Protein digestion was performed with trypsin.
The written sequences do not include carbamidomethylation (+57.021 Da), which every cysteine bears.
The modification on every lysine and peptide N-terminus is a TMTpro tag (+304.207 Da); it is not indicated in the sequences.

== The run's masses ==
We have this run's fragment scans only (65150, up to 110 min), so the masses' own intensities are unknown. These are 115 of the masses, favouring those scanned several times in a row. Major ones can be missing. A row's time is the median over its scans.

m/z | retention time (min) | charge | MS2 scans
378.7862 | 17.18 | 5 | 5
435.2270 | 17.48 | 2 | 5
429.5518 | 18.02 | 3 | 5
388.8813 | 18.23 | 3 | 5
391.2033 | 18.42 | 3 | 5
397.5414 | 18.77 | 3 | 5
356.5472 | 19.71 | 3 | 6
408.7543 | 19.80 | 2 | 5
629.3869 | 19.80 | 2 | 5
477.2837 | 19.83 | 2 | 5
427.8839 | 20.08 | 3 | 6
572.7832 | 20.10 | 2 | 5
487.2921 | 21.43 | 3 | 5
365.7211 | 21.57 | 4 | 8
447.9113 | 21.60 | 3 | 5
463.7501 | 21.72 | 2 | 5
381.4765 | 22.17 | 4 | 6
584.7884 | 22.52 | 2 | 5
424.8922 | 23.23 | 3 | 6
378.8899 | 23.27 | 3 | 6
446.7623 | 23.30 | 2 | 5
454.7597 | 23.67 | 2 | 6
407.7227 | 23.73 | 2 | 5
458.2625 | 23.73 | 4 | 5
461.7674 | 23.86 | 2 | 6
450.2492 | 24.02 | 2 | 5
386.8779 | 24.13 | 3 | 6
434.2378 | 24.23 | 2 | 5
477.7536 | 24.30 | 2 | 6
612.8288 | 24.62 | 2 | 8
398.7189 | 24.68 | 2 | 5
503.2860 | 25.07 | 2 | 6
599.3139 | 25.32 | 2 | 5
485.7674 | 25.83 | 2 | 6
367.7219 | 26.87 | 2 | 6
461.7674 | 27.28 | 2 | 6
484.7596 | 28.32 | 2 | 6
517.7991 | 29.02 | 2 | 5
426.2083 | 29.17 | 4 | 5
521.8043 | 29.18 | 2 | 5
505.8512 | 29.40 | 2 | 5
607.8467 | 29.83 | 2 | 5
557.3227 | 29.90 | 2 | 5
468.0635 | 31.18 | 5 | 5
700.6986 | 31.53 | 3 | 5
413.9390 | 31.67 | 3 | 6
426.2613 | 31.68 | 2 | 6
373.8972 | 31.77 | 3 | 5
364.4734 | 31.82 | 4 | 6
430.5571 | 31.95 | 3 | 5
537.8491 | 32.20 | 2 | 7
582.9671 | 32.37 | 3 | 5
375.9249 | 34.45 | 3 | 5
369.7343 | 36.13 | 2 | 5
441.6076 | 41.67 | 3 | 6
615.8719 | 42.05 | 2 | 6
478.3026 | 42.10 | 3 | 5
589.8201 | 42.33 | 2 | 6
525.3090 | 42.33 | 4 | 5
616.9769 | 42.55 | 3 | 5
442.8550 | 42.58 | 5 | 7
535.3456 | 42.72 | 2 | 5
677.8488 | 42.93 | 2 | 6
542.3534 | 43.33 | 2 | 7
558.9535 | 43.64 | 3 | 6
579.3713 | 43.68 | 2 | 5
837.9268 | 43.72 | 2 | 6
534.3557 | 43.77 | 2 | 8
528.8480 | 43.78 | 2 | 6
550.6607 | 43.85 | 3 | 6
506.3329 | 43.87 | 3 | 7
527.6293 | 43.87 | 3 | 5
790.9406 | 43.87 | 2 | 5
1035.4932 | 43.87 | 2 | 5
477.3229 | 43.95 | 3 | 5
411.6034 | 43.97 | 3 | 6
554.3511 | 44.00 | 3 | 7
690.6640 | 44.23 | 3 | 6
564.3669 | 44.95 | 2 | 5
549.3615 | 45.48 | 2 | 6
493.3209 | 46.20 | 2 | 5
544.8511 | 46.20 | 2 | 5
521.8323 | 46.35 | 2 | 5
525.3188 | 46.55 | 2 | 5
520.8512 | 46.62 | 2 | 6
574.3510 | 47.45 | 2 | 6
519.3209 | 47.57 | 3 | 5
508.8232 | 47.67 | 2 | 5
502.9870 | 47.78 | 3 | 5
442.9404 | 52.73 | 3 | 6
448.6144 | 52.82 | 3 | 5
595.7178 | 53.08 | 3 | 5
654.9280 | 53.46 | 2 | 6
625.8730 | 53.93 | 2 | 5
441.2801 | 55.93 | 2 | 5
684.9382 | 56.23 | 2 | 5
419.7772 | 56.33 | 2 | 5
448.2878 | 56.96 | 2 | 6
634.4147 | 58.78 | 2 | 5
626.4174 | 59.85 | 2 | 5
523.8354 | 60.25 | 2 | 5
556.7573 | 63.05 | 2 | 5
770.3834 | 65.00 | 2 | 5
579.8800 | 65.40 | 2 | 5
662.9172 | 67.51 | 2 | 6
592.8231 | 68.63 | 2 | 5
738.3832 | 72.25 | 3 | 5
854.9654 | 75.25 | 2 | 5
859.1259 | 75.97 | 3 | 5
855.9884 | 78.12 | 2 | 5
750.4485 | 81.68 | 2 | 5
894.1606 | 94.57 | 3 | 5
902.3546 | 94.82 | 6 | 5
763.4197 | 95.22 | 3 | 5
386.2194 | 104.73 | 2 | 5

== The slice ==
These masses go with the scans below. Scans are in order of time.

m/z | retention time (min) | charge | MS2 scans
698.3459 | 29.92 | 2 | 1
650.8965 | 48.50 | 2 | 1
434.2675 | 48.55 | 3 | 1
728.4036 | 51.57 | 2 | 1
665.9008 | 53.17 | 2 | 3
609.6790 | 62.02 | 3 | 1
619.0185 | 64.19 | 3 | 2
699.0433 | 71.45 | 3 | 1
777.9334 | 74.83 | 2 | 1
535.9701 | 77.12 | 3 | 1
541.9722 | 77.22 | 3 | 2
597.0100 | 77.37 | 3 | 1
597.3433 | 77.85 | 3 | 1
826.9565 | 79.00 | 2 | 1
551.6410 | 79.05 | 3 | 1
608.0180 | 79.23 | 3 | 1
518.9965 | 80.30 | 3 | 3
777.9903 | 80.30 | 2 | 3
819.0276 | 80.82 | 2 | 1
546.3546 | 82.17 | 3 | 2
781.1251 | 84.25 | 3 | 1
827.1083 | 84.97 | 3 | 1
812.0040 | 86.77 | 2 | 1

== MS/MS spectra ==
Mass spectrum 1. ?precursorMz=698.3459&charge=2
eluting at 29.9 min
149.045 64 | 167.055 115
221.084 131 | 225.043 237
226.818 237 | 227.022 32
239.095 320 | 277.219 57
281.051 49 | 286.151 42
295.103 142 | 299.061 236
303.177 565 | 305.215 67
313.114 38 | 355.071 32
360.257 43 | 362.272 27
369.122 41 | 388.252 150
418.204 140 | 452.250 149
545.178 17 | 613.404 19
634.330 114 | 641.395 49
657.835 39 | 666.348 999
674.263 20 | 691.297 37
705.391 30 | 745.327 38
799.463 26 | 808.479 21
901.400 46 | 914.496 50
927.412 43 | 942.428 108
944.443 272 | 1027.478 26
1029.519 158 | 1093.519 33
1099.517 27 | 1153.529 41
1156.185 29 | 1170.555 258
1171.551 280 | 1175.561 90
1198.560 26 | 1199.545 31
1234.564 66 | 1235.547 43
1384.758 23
Call: M(ox)PGVSADDQR 0.90
Fragment matches: p-64^2 (666.348), y2 (303.177), y9 (944.443), b8-64 (1029.519), b1 (452.250), y3 (418.204), whole tag (305.215), b7-64 (914.496), b4-64 (641.395), y9-17 (927.412), y2-17 (286.151), y6 (691.297), b8 (1093.519), b4 (705.391), b6-64 (799.463)

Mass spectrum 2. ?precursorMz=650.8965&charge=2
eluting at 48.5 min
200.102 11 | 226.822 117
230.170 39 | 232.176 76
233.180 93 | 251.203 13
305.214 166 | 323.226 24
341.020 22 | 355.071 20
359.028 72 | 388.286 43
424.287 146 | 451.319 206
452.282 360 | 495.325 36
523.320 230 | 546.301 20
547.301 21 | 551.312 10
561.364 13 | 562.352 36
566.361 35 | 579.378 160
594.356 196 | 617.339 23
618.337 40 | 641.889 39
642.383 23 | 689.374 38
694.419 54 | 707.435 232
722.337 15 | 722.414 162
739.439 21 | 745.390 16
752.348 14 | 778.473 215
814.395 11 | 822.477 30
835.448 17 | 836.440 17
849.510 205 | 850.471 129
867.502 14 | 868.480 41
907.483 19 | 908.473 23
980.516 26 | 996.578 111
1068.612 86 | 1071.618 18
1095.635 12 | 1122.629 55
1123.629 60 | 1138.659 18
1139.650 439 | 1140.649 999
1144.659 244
Call: FAAGAQK 0.99
Fragment matches: b1 (452.282), y4 (707.435), b2 (523.320), y5 (778.473), y1 (451.319), y6 (849.510), b3 (594.356), whole tag (305.214), b5 (722.414), y2 (579.378), a1 (424.287), b6 (850.471), a5 (694.419), p-18^2 (641.889), y2-17 (562.352), a2 (495.325), a3 (566.361), a6 (822.477), p-17^2 (642.383), y2-18 (561.364), int(AQ) (200.102)

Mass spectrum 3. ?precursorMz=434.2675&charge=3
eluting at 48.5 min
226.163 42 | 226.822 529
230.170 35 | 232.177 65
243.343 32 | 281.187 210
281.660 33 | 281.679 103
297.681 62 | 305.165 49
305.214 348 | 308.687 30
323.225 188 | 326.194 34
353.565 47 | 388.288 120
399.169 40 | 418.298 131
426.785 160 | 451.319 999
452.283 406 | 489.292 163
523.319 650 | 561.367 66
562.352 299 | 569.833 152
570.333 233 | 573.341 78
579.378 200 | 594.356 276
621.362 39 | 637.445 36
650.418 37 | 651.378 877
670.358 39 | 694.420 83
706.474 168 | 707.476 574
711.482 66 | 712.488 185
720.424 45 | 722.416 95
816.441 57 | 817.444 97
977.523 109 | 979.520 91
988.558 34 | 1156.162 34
Same neutral mass as scan 2, in a different charge state and at about the same time. Recurring here: scan 2's b1, b2, b3, b5, y1 and y2.
Call: FAAGAQK 0.99
Fragment matches: y1 (451.319), b4 (651.378), b2 (523.319), b1 (452.283), whole tag (305.214), y2-17 (562.352), b3 (594.356), y2 (579.378), y2-17^2 (281.679), b5 (722.416), a5 (694.420), y2-18 (561.367), y1^2 (226.163), y3 (650.418)

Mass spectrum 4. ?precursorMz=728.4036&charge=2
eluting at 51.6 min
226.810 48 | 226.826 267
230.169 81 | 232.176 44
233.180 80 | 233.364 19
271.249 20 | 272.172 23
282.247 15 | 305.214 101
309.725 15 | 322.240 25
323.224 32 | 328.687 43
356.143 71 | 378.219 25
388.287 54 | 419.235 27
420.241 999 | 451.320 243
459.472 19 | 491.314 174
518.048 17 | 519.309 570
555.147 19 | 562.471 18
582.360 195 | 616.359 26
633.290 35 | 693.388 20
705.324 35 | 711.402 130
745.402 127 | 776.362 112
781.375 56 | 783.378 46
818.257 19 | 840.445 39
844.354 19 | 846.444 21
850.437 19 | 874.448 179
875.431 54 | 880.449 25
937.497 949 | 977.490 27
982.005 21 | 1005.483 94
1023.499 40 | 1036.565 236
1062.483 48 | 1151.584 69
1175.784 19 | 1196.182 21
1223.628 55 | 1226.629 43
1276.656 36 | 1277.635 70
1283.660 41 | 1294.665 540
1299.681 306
Call: DVPEEMK 0.99
Fragment matches: b1 (420.241), y5 (937.497), b2 (519.309), y1 (451.320), y6 (1036.565), y2 (582.360), b5 (874.448), a2 (491.314), y3 (711.402), b4 (745.402), whole tag (305.214), b6 (1005.483), int(PEE) (356.143), y4 (840.445), a6 (977.490), b3 (616.359), y3-18 (693.388)

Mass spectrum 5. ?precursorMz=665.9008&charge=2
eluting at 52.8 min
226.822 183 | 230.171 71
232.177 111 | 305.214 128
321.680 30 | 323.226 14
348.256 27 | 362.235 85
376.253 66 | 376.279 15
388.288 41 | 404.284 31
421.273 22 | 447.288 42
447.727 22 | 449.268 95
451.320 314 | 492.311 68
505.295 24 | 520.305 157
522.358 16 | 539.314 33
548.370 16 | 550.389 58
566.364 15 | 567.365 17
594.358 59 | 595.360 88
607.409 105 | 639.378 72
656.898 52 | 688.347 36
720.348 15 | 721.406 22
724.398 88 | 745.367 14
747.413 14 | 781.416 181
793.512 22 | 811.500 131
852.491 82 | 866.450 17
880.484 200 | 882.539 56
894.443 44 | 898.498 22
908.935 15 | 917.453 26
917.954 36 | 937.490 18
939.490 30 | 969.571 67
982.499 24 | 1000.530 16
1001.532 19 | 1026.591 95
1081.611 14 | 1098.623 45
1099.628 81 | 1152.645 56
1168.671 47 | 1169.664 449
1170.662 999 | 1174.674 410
Call: GSAFGGVK 0.99
Fragment matches: y1 (451.320), b7 (880.484), b6 (781.416), b3 (520.305), y5 (811.500), whole tag (305.214), y3 (607.409), b2 (449.268), b5 (724.398), b1 (362.235), a7 (852.491), a3 (492.311), y7 (969.571), y2 (550.389), y6 (882.539), p-18^2 (656.898), a2 (421.273)

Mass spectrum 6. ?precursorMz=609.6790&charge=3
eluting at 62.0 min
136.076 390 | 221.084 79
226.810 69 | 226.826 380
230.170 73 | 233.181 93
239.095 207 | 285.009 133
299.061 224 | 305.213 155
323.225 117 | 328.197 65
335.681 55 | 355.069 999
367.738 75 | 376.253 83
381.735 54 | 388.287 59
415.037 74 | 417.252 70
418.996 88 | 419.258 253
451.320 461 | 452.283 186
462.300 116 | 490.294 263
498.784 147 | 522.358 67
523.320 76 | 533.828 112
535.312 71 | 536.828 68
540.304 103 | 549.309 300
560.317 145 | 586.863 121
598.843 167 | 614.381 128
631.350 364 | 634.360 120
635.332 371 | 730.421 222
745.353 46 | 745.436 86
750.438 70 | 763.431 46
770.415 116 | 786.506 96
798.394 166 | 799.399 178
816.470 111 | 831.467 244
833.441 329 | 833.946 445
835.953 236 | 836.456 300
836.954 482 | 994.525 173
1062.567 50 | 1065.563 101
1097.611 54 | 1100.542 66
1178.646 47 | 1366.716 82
Call: RGMLAYTVASQGLR 0.99
Fragment matches: imm(Y) (136.076), y6 (631.350), b7^2 (549.309), y8 (831.467), y7 (730.421), y9 (994.525), b8^2 (598.843), whole tag (305.213), b6^2 (498.784), y5 (560.317), b9^2 (634.360), b12^2 (770.415), b5-17 (816.470), b7-18^2 (540.304), y10 (1065.563), b4-17 (745.436), y13 (1366.716), b5^2 (417.252), y3-17 (328.197), b7 (1097.611), b4^2 (381.735), y11 (1178.646)

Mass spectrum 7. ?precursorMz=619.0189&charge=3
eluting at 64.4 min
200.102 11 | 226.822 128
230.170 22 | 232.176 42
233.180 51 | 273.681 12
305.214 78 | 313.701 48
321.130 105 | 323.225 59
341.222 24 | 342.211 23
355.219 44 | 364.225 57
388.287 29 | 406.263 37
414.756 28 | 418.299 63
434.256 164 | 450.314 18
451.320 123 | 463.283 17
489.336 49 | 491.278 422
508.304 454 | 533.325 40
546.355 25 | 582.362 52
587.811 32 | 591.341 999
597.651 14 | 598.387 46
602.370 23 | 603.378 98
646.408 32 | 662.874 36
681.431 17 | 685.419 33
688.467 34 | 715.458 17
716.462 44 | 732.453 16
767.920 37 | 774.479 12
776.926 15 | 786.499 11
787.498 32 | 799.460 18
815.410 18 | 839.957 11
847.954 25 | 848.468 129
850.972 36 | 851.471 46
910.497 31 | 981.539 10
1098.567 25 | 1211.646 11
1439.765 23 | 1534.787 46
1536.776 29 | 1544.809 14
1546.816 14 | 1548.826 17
Call: IAHTFANDVMK 0.99
Fragment matches: y6^2 (491.278), y1 (451.320), whole tag (305.214), b1 (418.299), b4^2 (364.225), y2 (582.362), b2 (489.336), b3^2 (313.701), b4-18^2 (355.219), b8^2 (587.811), y5 (910.497), y3^2 (341.222), y3 (681.431), y8-18 (1211.646), y6 (981.539)

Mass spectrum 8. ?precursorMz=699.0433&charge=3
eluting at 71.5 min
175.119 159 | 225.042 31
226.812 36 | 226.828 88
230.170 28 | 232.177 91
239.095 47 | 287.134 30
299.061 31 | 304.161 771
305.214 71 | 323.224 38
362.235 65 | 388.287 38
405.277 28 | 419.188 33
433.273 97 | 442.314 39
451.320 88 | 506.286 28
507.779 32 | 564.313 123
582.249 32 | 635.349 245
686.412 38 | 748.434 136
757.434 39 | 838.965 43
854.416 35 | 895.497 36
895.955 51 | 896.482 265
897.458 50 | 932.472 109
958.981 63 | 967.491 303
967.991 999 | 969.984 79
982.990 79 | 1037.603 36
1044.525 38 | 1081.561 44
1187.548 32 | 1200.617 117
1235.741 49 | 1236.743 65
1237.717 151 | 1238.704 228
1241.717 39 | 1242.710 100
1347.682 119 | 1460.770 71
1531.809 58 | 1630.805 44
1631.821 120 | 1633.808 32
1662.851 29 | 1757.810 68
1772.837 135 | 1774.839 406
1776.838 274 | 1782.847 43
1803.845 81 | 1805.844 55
Call: GAMALFGEKYDER 0.99
Fragment matches: y2 (304.161), b11^2 (896.482), b4 (635.349), y1 (175.119), b5 (748.434), b3 (564.313), y8 (1347.682), y7 (1200.617), b2 (433.273), y9 (1460.770), whole tag (305.214), b1 (362.235), y10 (1531.809), b8 (1081.561), b10^2 (838.965), b9^2 (757.434), b6 (895.497), y3 (419.188), y4 (582.249), y5^2 (507.779), y2-17 (287.134), y11 (1662.851), a2 (405.277)

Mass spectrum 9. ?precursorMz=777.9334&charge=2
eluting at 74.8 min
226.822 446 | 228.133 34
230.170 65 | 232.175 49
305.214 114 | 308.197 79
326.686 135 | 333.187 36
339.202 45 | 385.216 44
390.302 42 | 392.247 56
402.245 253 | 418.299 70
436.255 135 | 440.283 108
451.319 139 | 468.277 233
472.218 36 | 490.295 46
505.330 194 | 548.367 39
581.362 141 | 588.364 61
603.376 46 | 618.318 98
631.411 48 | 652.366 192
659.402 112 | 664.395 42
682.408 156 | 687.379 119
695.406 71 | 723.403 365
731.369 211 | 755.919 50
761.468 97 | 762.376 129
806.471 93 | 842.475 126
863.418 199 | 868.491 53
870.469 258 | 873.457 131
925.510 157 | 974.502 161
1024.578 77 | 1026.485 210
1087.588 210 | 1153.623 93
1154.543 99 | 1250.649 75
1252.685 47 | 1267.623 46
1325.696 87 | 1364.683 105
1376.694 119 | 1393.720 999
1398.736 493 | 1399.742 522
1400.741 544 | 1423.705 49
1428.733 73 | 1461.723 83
Call: YLTWGVEVQR 0.99
Fragment matches: y3 (402.245), b1 (468.277), y9 (1087.588), y8 (974.502), b5 (925.510), b3 (682.408), b2 (581.362), y7 (873.457), y6 (687.379), whole tag (305.214), a1 (440.283), b7 (1153.623), b6 (1024.578), b4 (868.491), b8 (1252.685), y3-17 (385.216), b3-18 (664.395), int(WGVE) (472.218)

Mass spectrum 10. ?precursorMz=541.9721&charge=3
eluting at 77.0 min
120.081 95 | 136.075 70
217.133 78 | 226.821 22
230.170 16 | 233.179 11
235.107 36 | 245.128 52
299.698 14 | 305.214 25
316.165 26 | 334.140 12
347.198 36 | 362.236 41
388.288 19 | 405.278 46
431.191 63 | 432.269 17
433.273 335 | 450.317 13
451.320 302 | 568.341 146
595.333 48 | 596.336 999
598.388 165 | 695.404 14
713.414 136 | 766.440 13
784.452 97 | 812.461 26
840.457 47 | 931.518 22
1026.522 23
Call: GAYPFADFK 0.99
Fragment matches: b3 (596.336), b2 (433.273), y1 (451.320), y2 (598.388), a3 (568.341), y3 (713.414), y4 (784.452), imm(F) (120.081), int(PF-28) (217.133), imm(Y) (136.075), int(PFAD) (431.191), int(PF) (245.128), b5 (840.457), a2 (405.278), b1 (362.236), int(AY) (235.107), a5 (812.461), int(PFA) (316.165), whole tag (305.214), b7 (1026.522), y5 (931.518), y3-18 (695.404), y2^2 (299.698), y4-18 (766.440), int(FAD) (334.140)

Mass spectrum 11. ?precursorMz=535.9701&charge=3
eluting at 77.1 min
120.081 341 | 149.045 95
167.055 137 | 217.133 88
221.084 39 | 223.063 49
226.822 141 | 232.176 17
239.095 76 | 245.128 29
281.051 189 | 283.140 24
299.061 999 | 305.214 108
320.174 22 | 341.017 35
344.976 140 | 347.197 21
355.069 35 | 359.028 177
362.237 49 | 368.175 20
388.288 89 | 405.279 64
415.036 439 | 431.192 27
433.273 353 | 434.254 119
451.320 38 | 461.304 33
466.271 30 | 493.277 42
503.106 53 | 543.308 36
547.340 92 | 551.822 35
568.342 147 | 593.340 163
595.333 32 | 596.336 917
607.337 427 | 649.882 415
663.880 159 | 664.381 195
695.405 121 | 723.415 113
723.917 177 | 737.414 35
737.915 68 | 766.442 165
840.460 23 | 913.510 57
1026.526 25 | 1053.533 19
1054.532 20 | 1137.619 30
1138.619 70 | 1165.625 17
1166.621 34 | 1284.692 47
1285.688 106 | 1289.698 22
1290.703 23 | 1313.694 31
Compared with scan 10, this peptide measures about 18.01 Da lighter. Shared peaks include that scan's b1, b2, b3, b5 and y1. Shifted by that mass: that scan's y3 to 695.405, y4 to 766.442, y5 to 913.510.
Call: GAYPFAD(-h2o)FK 0.80
Fragment matches: b3 (596.336), b2 (433.273), imm(F) (120.081), y4 (766.442), a3 (568.342), y3 (695.405), whole tag (305.214), a2 (405.279), y5 (913.510), b1 (362.237), y1 (451.320), b5 (840.460)

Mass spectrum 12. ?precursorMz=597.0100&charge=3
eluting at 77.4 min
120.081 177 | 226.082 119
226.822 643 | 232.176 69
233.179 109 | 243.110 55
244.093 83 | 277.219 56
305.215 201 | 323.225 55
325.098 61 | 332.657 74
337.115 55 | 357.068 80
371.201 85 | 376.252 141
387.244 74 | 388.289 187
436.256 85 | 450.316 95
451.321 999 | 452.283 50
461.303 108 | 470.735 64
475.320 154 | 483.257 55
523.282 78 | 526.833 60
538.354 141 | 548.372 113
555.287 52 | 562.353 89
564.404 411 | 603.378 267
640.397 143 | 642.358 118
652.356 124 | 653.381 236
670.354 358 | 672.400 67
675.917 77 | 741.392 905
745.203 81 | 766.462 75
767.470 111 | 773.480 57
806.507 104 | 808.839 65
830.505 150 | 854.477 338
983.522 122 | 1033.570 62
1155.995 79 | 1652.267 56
Call: MSFALENQLK 0.99
Fragment matches: y1 (451.321), b4 (741.392), y2 (564.404), b3 (670.354), b5 (854.477), whole tag (305.215), imm(F) (120.081), b6 (983.522), int(EN-18) (226.082), a3 (642.358), y4 (806.507), b1 (436.256), int(EN) (244.093), b2 (523.282), int(NQ) (243.110)

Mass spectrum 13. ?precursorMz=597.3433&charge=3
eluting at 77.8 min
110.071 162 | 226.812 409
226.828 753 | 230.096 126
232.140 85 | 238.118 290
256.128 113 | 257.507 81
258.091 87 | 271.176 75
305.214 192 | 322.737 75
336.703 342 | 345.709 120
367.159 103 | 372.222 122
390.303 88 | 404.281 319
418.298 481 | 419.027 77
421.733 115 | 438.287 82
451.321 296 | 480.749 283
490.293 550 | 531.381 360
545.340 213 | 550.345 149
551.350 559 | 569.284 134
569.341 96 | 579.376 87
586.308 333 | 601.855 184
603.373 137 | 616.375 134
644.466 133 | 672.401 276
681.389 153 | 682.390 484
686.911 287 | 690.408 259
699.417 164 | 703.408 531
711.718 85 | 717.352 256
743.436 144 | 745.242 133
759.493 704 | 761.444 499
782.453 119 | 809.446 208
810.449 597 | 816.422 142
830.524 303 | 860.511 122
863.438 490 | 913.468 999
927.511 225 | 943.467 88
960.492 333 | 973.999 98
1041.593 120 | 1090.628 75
Call: ILLDAPCSATGVIR 0.99
Fragment matches: b4 (759.493), y7 (703.408), y8 (863.438), b1 (418.298), b2 (531.381), y9 (960.492), b5 (830.524), y9^2 (480.749), y5 (545.340), whole tag (305.214), y6 (616.375), b3 (644.466), y9-17 (943.467), a1 (390.303), y2-17 (271.176)

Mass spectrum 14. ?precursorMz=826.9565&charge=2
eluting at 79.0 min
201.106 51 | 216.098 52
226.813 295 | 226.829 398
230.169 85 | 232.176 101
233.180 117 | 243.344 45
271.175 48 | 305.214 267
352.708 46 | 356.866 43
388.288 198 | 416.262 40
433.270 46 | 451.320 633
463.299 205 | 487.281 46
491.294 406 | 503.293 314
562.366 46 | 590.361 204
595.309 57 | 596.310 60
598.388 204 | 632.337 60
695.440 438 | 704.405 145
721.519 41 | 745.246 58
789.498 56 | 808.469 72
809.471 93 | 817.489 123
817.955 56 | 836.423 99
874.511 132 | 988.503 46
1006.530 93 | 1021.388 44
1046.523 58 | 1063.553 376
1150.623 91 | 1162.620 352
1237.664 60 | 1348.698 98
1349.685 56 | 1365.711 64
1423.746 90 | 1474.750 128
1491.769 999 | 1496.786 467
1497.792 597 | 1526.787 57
Call: WVGGIGFESQIR 0.99
Fragment matches: b1 (491.294), y10 (1063.553), y11 (1162.620), y4 (503.293), whole tag (305.214), a1 (463.299), b2 (590.361), b4 (704.405), b6 (874.511), b5 (817.489), y7 (836.423), y9 (1006.530), b8 (1150.623), b10 (1365.711), b9 (1237.664), y5 (632.337), y10-17 (1046.523), a5 (789.498), p-18^2 (817.955), y2-17 (271.175), a2 (562.366), y3 (416.262)

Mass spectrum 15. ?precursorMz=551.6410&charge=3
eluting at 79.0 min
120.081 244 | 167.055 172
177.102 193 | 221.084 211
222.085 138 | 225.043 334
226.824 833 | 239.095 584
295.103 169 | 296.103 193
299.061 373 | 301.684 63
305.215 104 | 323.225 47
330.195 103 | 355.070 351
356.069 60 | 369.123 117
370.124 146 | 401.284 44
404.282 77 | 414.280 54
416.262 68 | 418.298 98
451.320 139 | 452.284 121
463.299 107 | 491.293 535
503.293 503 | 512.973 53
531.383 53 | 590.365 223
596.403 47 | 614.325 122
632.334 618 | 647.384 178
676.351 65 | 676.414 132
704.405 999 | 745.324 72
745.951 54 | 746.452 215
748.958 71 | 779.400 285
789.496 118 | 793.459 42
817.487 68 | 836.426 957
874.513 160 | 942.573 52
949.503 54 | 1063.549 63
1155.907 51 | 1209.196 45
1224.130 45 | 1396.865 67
The same neutral mass as scan 14, at another charge and at about the same time. Shared peaks include that scan's b4, b5, b6, y3, y4, y5, y7 and y10.
Call: WVGGIGFESQIR 0.99
Fragment matches: b4 (704.405), y7 (836.426), y5 (632.334), b1 (491.293), y4 (503.293), y6 (779.400), imm(F) (120.081), b2 (590.365), b3 (647.384), b6 (874.513), a4 (676.414), y5-18 (614.325), a5 (789.496), a1 (463.299), whole tag (305.215), b5 (817.487), y3 (416.262), y10 (1063.549), y8 (949.503)

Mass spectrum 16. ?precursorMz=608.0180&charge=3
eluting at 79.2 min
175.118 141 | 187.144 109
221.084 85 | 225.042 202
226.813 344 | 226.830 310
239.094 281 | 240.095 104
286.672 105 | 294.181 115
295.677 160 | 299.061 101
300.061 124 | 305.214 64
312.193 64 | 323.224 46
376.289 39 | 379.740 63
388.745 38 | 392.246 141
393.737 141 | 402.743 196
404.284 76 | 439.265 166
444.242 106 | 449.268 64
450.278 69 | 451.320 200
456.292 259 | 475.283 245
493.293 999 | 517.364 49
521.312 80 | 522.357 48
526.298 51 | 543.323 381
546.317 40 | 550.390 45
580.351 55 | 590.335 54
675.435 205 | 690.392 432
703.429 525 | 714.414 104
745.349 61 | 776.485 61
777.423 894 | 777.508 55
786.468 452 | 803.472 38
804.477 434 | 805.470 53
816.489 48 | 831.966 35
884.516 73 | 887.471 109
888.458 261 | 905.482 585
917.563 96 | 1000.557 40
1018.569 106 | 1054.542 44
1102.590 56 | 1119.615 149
Call: STPITLQSFSPALR 0.99
Fragment matches: b2 (493.293), y7 (777.423), y8 (905.482), b4 (703.429), b5-18 (786.468), b5 (804.477), y6 (690.392), y5 (543.323), y8-17 (888.458), y4 (456.292), b2-18 (475.283), a4 (675.435), y4-17 (439.265), y10 (1119.615), y1 (175.118), b1 (392.246), int(TPI-18) (294.181), y8-18 (887.471), y9 (1018.569), y8-18^2 (444.242), b6 (917.563), int(TPI) (312.193), whole tag (305.214), a5 (776.485), y10-17 (1102.590), y5-17 (526.298), y9-18 (1000.557)

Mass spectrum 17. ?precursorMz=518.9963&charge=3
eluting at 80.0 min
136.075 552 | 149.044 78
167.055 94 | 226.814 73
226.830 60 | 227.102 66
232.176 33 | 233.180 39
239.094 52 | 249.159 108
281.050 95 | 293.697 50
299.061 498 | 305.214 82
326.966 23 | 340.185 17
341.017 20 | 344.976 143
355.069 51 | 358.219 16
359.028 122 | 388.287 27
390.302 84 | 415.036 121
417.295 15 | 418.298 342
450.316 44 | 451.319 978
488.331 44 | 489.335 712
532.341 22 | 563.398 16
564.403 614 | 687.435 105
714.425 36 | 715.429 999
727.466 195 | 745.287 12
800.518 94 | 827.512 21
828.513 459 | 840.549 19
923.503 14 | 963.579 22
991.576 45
Call: IAPELYLK 0.99
Fragment matches: b4 (715.429), y1 (451.319), b2 (489.335), y2 (564.403), imm(Y) (136.075), b5 (828.513), b1 (418.298), y3 (727.466), a4 (687.435), a5 (800.518), a1 (390.302), whole tag (305.214), int(PE) (227.102), b6 (991.576), a6 (963.579), y4 (840.549), int(PEL) (340.185)

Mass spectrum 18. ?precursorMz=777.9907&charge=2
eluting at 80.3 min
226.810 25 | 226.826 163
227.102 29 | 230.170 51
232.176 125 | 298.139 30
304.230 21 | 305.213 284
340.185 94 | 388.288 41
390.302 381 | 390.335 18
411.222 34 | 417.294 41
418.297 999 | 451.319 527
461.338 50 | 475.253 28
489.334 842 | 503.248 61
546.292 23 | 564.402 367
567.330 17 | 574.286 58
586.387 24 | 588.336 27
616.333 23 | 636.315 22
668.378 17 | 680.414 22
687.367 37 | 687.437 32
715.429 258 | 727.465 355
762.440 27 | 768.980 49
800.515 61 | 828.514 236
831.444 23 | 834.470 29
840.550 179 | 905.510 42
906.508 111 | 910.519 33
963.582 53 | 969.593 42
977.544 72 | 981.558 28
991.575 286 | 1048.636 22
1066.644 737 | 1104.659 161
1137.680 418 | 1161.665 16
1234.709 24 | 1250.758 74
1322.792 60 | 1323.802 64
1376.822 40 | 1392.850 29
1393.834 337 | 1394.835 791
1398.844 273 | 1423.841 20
The same neutral mass as scan 17, in a different charge state and at about the same time. The peaks in common include scan 17's b2, b4, b5, b6, y1, y2, y3 and y4.
Call: IAPELYLK 0.99
Fragment matches: b1 (418.297), b2 (489.334), y6 (1066.644), y1 (451.319), y7 (1137.680), a1 (390.302), y2 (564.402), y3 (727.465), b6 (991.575), whole tag (305.213), b4 (715.429), b5 (828.514), y4 (840.550), b7 (1104.659), int(PEL) (340.185), int(PELY) (503.248), a5 (800.515), a6 (963.582), a2 (461.338), p-18^2 (768.980), y5 (969.593), int(APEL) (411.222), a4 (687.437), int(APE) (298.139), int(PE) (227.102), b3 (586.387), int(PELYL) (616.333), y6-18 (1048.636)

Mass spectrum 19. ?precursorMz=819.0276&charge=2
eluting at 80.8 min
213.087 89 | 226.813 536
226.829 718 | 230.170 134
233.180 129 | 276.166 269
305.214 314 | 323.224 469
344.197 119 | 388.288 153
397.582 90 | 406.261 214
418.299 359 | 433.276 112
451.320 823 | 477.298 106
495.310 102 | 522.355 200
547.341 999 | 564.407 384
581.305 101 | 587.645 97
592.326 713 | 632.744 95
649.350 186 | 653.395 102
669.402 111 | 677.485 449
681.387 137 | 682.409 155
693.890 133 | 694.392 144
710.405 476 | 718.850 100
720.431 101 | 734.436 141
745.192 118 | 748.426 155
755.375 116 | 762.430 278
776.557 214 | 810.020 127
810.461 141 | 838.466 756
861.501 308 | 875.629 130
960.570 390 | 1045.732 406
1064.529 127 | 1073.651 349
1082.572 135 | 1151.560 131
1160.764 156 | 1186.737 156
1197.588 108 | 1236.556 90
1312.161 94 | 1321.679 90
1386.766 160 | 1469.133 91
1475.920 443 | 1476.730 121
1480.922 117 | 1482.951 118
Call: TAN(deam)GIVVLIK 0.99
Fragment matches: y1 (451.320), b3 (592.326), y3 (677.485), y7 (1045.732), b7 (960.570), y2 (564.407), b8 (1073.651), whole tag (305.214), b6 (861.501), b5 (762.430), b1 (406.261), y4 (776.557), b4 (649.350), y8 (1160.764), b9 (1186.737), a5 (734.436), y5 (875.629), p-18^2 (810.020), b2 (477.298)

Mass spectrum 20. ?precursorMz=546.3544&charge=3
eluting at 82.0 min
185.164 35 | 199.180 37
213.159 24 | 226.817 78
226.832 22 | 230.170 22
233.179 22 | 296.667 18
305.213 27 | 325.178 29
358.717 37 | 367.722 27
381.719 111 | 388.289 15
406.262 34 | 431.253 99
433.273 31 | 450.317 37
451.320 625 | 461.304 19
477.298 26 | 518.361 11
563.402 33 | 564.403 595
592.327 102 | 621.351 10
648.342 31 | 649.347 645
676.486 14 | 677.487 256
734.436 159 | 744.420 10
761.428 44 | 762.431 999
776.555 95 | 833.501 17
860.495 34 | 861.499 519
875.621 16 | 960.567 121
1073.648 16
The same neutral mass as scan 19, in a different charge state. The peaks in common include scan 19's b6, b7, b8, y1, y2, y3, y4 and y5.
Call: TAN(deam)GIVVLIK 0.99
Fragment matches: b5 (762.431), b4 (649.347), y1 (451.320), y2 (564.403), b6 (861.499), y3 (677.487), a5 (734.436), b7 (960.567), b3 (592.327), y4 (776.555), int(IV-28) (185.164), b1 (406.262), whole tag (305.213), b2 (477.298), int(IV) (213.159), a6 (833.501), b8 (1073.648), y5 (875.621), a4 (621.351), b5-18 (744.420)

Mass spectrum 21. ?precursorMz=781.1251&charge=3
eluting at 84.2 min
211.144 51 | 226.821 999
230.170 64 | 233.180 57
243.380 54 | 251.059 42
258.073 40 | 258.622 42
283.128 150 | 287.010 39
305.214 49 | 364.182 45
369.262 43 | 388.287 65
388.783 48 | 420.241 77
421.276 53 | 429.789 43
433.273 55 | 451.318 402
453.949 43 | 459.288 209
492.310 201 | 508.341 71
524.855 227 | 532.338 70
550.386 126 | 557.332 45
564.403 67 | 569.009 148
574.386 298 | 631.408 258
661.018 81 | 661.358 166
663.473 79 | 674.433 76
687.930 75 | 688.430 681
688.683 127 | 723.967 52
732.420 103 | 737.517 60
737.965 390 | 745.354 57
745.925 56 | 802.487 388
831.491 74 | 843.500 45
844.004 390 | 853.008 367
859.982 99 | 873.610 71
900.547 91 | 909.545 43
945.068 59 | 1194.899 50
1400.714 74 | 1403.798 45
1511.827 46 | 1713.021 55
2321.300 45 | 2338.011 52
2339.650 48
Call: KPTIVNNVETLAAVTY 0.99
Fragment matches: b7^2 (688.430), b10-18^2 (844.004), b8^2 (737.965), b9^2 (802.487), b10^2 (853.008), b5^2 (574.386), b6^2 (631.408), b4^2 (524.855), y2 (283.128), b11-18^2 (900.547), b1 (737.517), b12^2 (945.068), whole tag (305.214), y3-18 (364.182), b1^2 (369.262), b11^2 (909.545)

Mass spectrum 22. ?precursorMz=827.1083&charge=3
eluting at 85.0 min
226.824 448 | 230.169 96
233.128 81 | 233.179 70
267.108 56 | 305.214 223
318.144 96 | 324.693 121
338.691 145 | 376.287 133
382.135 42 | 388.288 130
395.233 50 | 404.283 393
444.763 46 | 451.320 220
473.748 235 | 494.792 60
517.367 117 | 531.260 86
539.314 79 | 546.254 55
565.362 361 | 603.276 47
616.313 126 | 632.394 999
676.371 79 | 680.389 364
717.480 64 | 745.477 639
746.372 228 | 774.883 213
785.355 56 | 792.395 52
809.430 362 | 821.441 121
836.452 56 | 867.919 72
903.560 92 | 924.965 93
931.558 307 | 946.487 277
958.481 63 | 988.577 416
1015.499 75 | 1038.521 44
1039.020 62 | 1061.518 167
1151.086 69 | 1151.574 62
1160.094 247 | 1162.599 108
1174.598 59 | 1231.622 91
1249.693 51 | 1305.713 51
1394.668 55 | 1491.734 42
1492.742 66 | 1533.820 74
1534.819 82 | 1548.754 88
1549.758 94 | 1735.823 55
Call: VLDIWGPYGLDHEDNK 0.99
Fragment matches: b3 (632.394), b4 (745.477), b6 (988.577), b1 (404.283), y3 (680.389), y4 (809.430), y2 (565.362), b5 (931.558), y5 (946.487), y5^2 (473.748), y10^2 (746.372), whole tag (305.214), y1 (451.320), y11^2 (774.883), y6 (1061.518), a1 (376.287), y8^2 (616.313), b2 (517.367), int(GPY) (318.144), y11+i (1549.758), a5 (903.560), y8 (1231.622), y11 (1548.754), y6^2 (531.260), b11+i (1534.819), b11 (1533.820), y12^2 (867.919), y10+i (1492.742), a4 (717.480), y15^2+i (1039.020), y7 (1174.598), int(HE) (267.108), int(PYGLD) (546.254), y4-17 (792.395), b9 (1305.713), y15^2 (1038.521), y10 (1491.734), int(DHE) (382.135)

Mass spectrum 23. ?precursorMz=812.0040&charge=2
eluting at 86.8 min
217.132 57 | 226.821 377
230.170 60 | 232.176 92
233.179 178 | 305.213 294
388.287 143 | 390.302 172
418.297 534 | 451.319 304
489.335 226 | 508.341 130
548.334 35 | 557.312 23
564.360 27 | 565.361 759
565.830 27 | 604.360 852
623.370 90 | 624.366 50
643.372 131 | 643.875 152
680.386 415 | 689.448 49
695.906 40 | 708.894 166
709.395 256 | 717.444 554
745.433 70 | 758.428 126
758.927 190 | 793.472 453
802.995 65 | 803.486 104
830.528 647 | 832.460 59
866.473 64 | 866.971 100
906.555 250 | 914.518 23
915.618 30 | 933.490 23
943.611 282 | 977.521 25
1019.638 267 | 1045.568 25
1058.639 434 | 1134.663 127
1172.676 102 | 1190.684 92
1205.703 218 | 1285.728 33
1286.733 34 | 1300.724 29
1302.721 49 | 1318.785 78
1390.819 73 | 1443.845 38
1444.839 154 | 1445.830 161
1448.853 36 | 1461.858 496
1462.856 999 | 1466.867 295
Call: LADLLLDNK 0.99
Fragment matches: b3 (604.360), y2 (565.361), b5 (830.528), b4 (717.444), b1 (418.297), y4 (793.472), b7 (1058.639), y3 (680.386), y1 (451.319), whole tag (305.213), b6 (943.611), y6 (1019.638), y5 (906.555), b2 (489.335), y8 (1205.703), a1 (390.302), y7 (1134.663), p-17^2 (803.486), b8 (1172.676), p-18^2 (802.995), a4 (689.448), y2-17 (548.334), a6 (915.618)

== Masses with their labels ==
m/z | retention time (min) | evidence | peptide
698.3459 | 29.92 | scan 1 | M(ox)PGVSADDQR
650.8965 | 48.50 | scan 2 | FAAGAQK
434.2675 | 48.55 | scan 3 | FAAGAQK
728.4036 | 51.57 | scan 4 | DVPEEMK
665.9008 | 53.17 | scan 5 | GSAFGGVK
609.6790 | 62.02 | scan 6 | RGMLAYTVASQGLR
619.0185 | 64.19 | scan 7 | IAHTFANDVMK
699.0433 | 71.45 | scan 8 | GAMALFGEKYDER
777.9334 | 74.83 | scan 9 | YLTWGVEVQR
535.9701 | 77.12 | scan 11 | GAYPFAD(-h2o)FK (uncertain)
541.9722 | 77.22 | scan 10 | GAYPFADFK
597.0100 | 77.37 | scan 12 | MSFALENQLK
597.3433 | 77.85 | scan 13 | ILLDAPCSATGVIR
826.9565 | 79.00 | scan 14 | WVGGIGFESQIR
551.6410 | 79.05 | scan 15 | WVGGIGFESQIR
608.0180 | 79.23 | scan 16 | STPITLQSFSPALR
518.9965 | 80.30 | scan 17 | IAPELYLK
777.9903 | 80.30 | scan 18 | IAPELYLK
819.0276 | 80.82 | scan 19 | TAN(deam)GIVVLIK
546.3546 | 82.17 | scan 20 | TAN(deam)GIVVLIK
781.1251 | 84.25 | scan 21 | KPTIVNNVETLAAVTY
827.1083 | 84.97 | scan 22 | VLDIWGPYGLDHEDNK
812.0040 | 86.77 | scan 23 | LADLLLDNK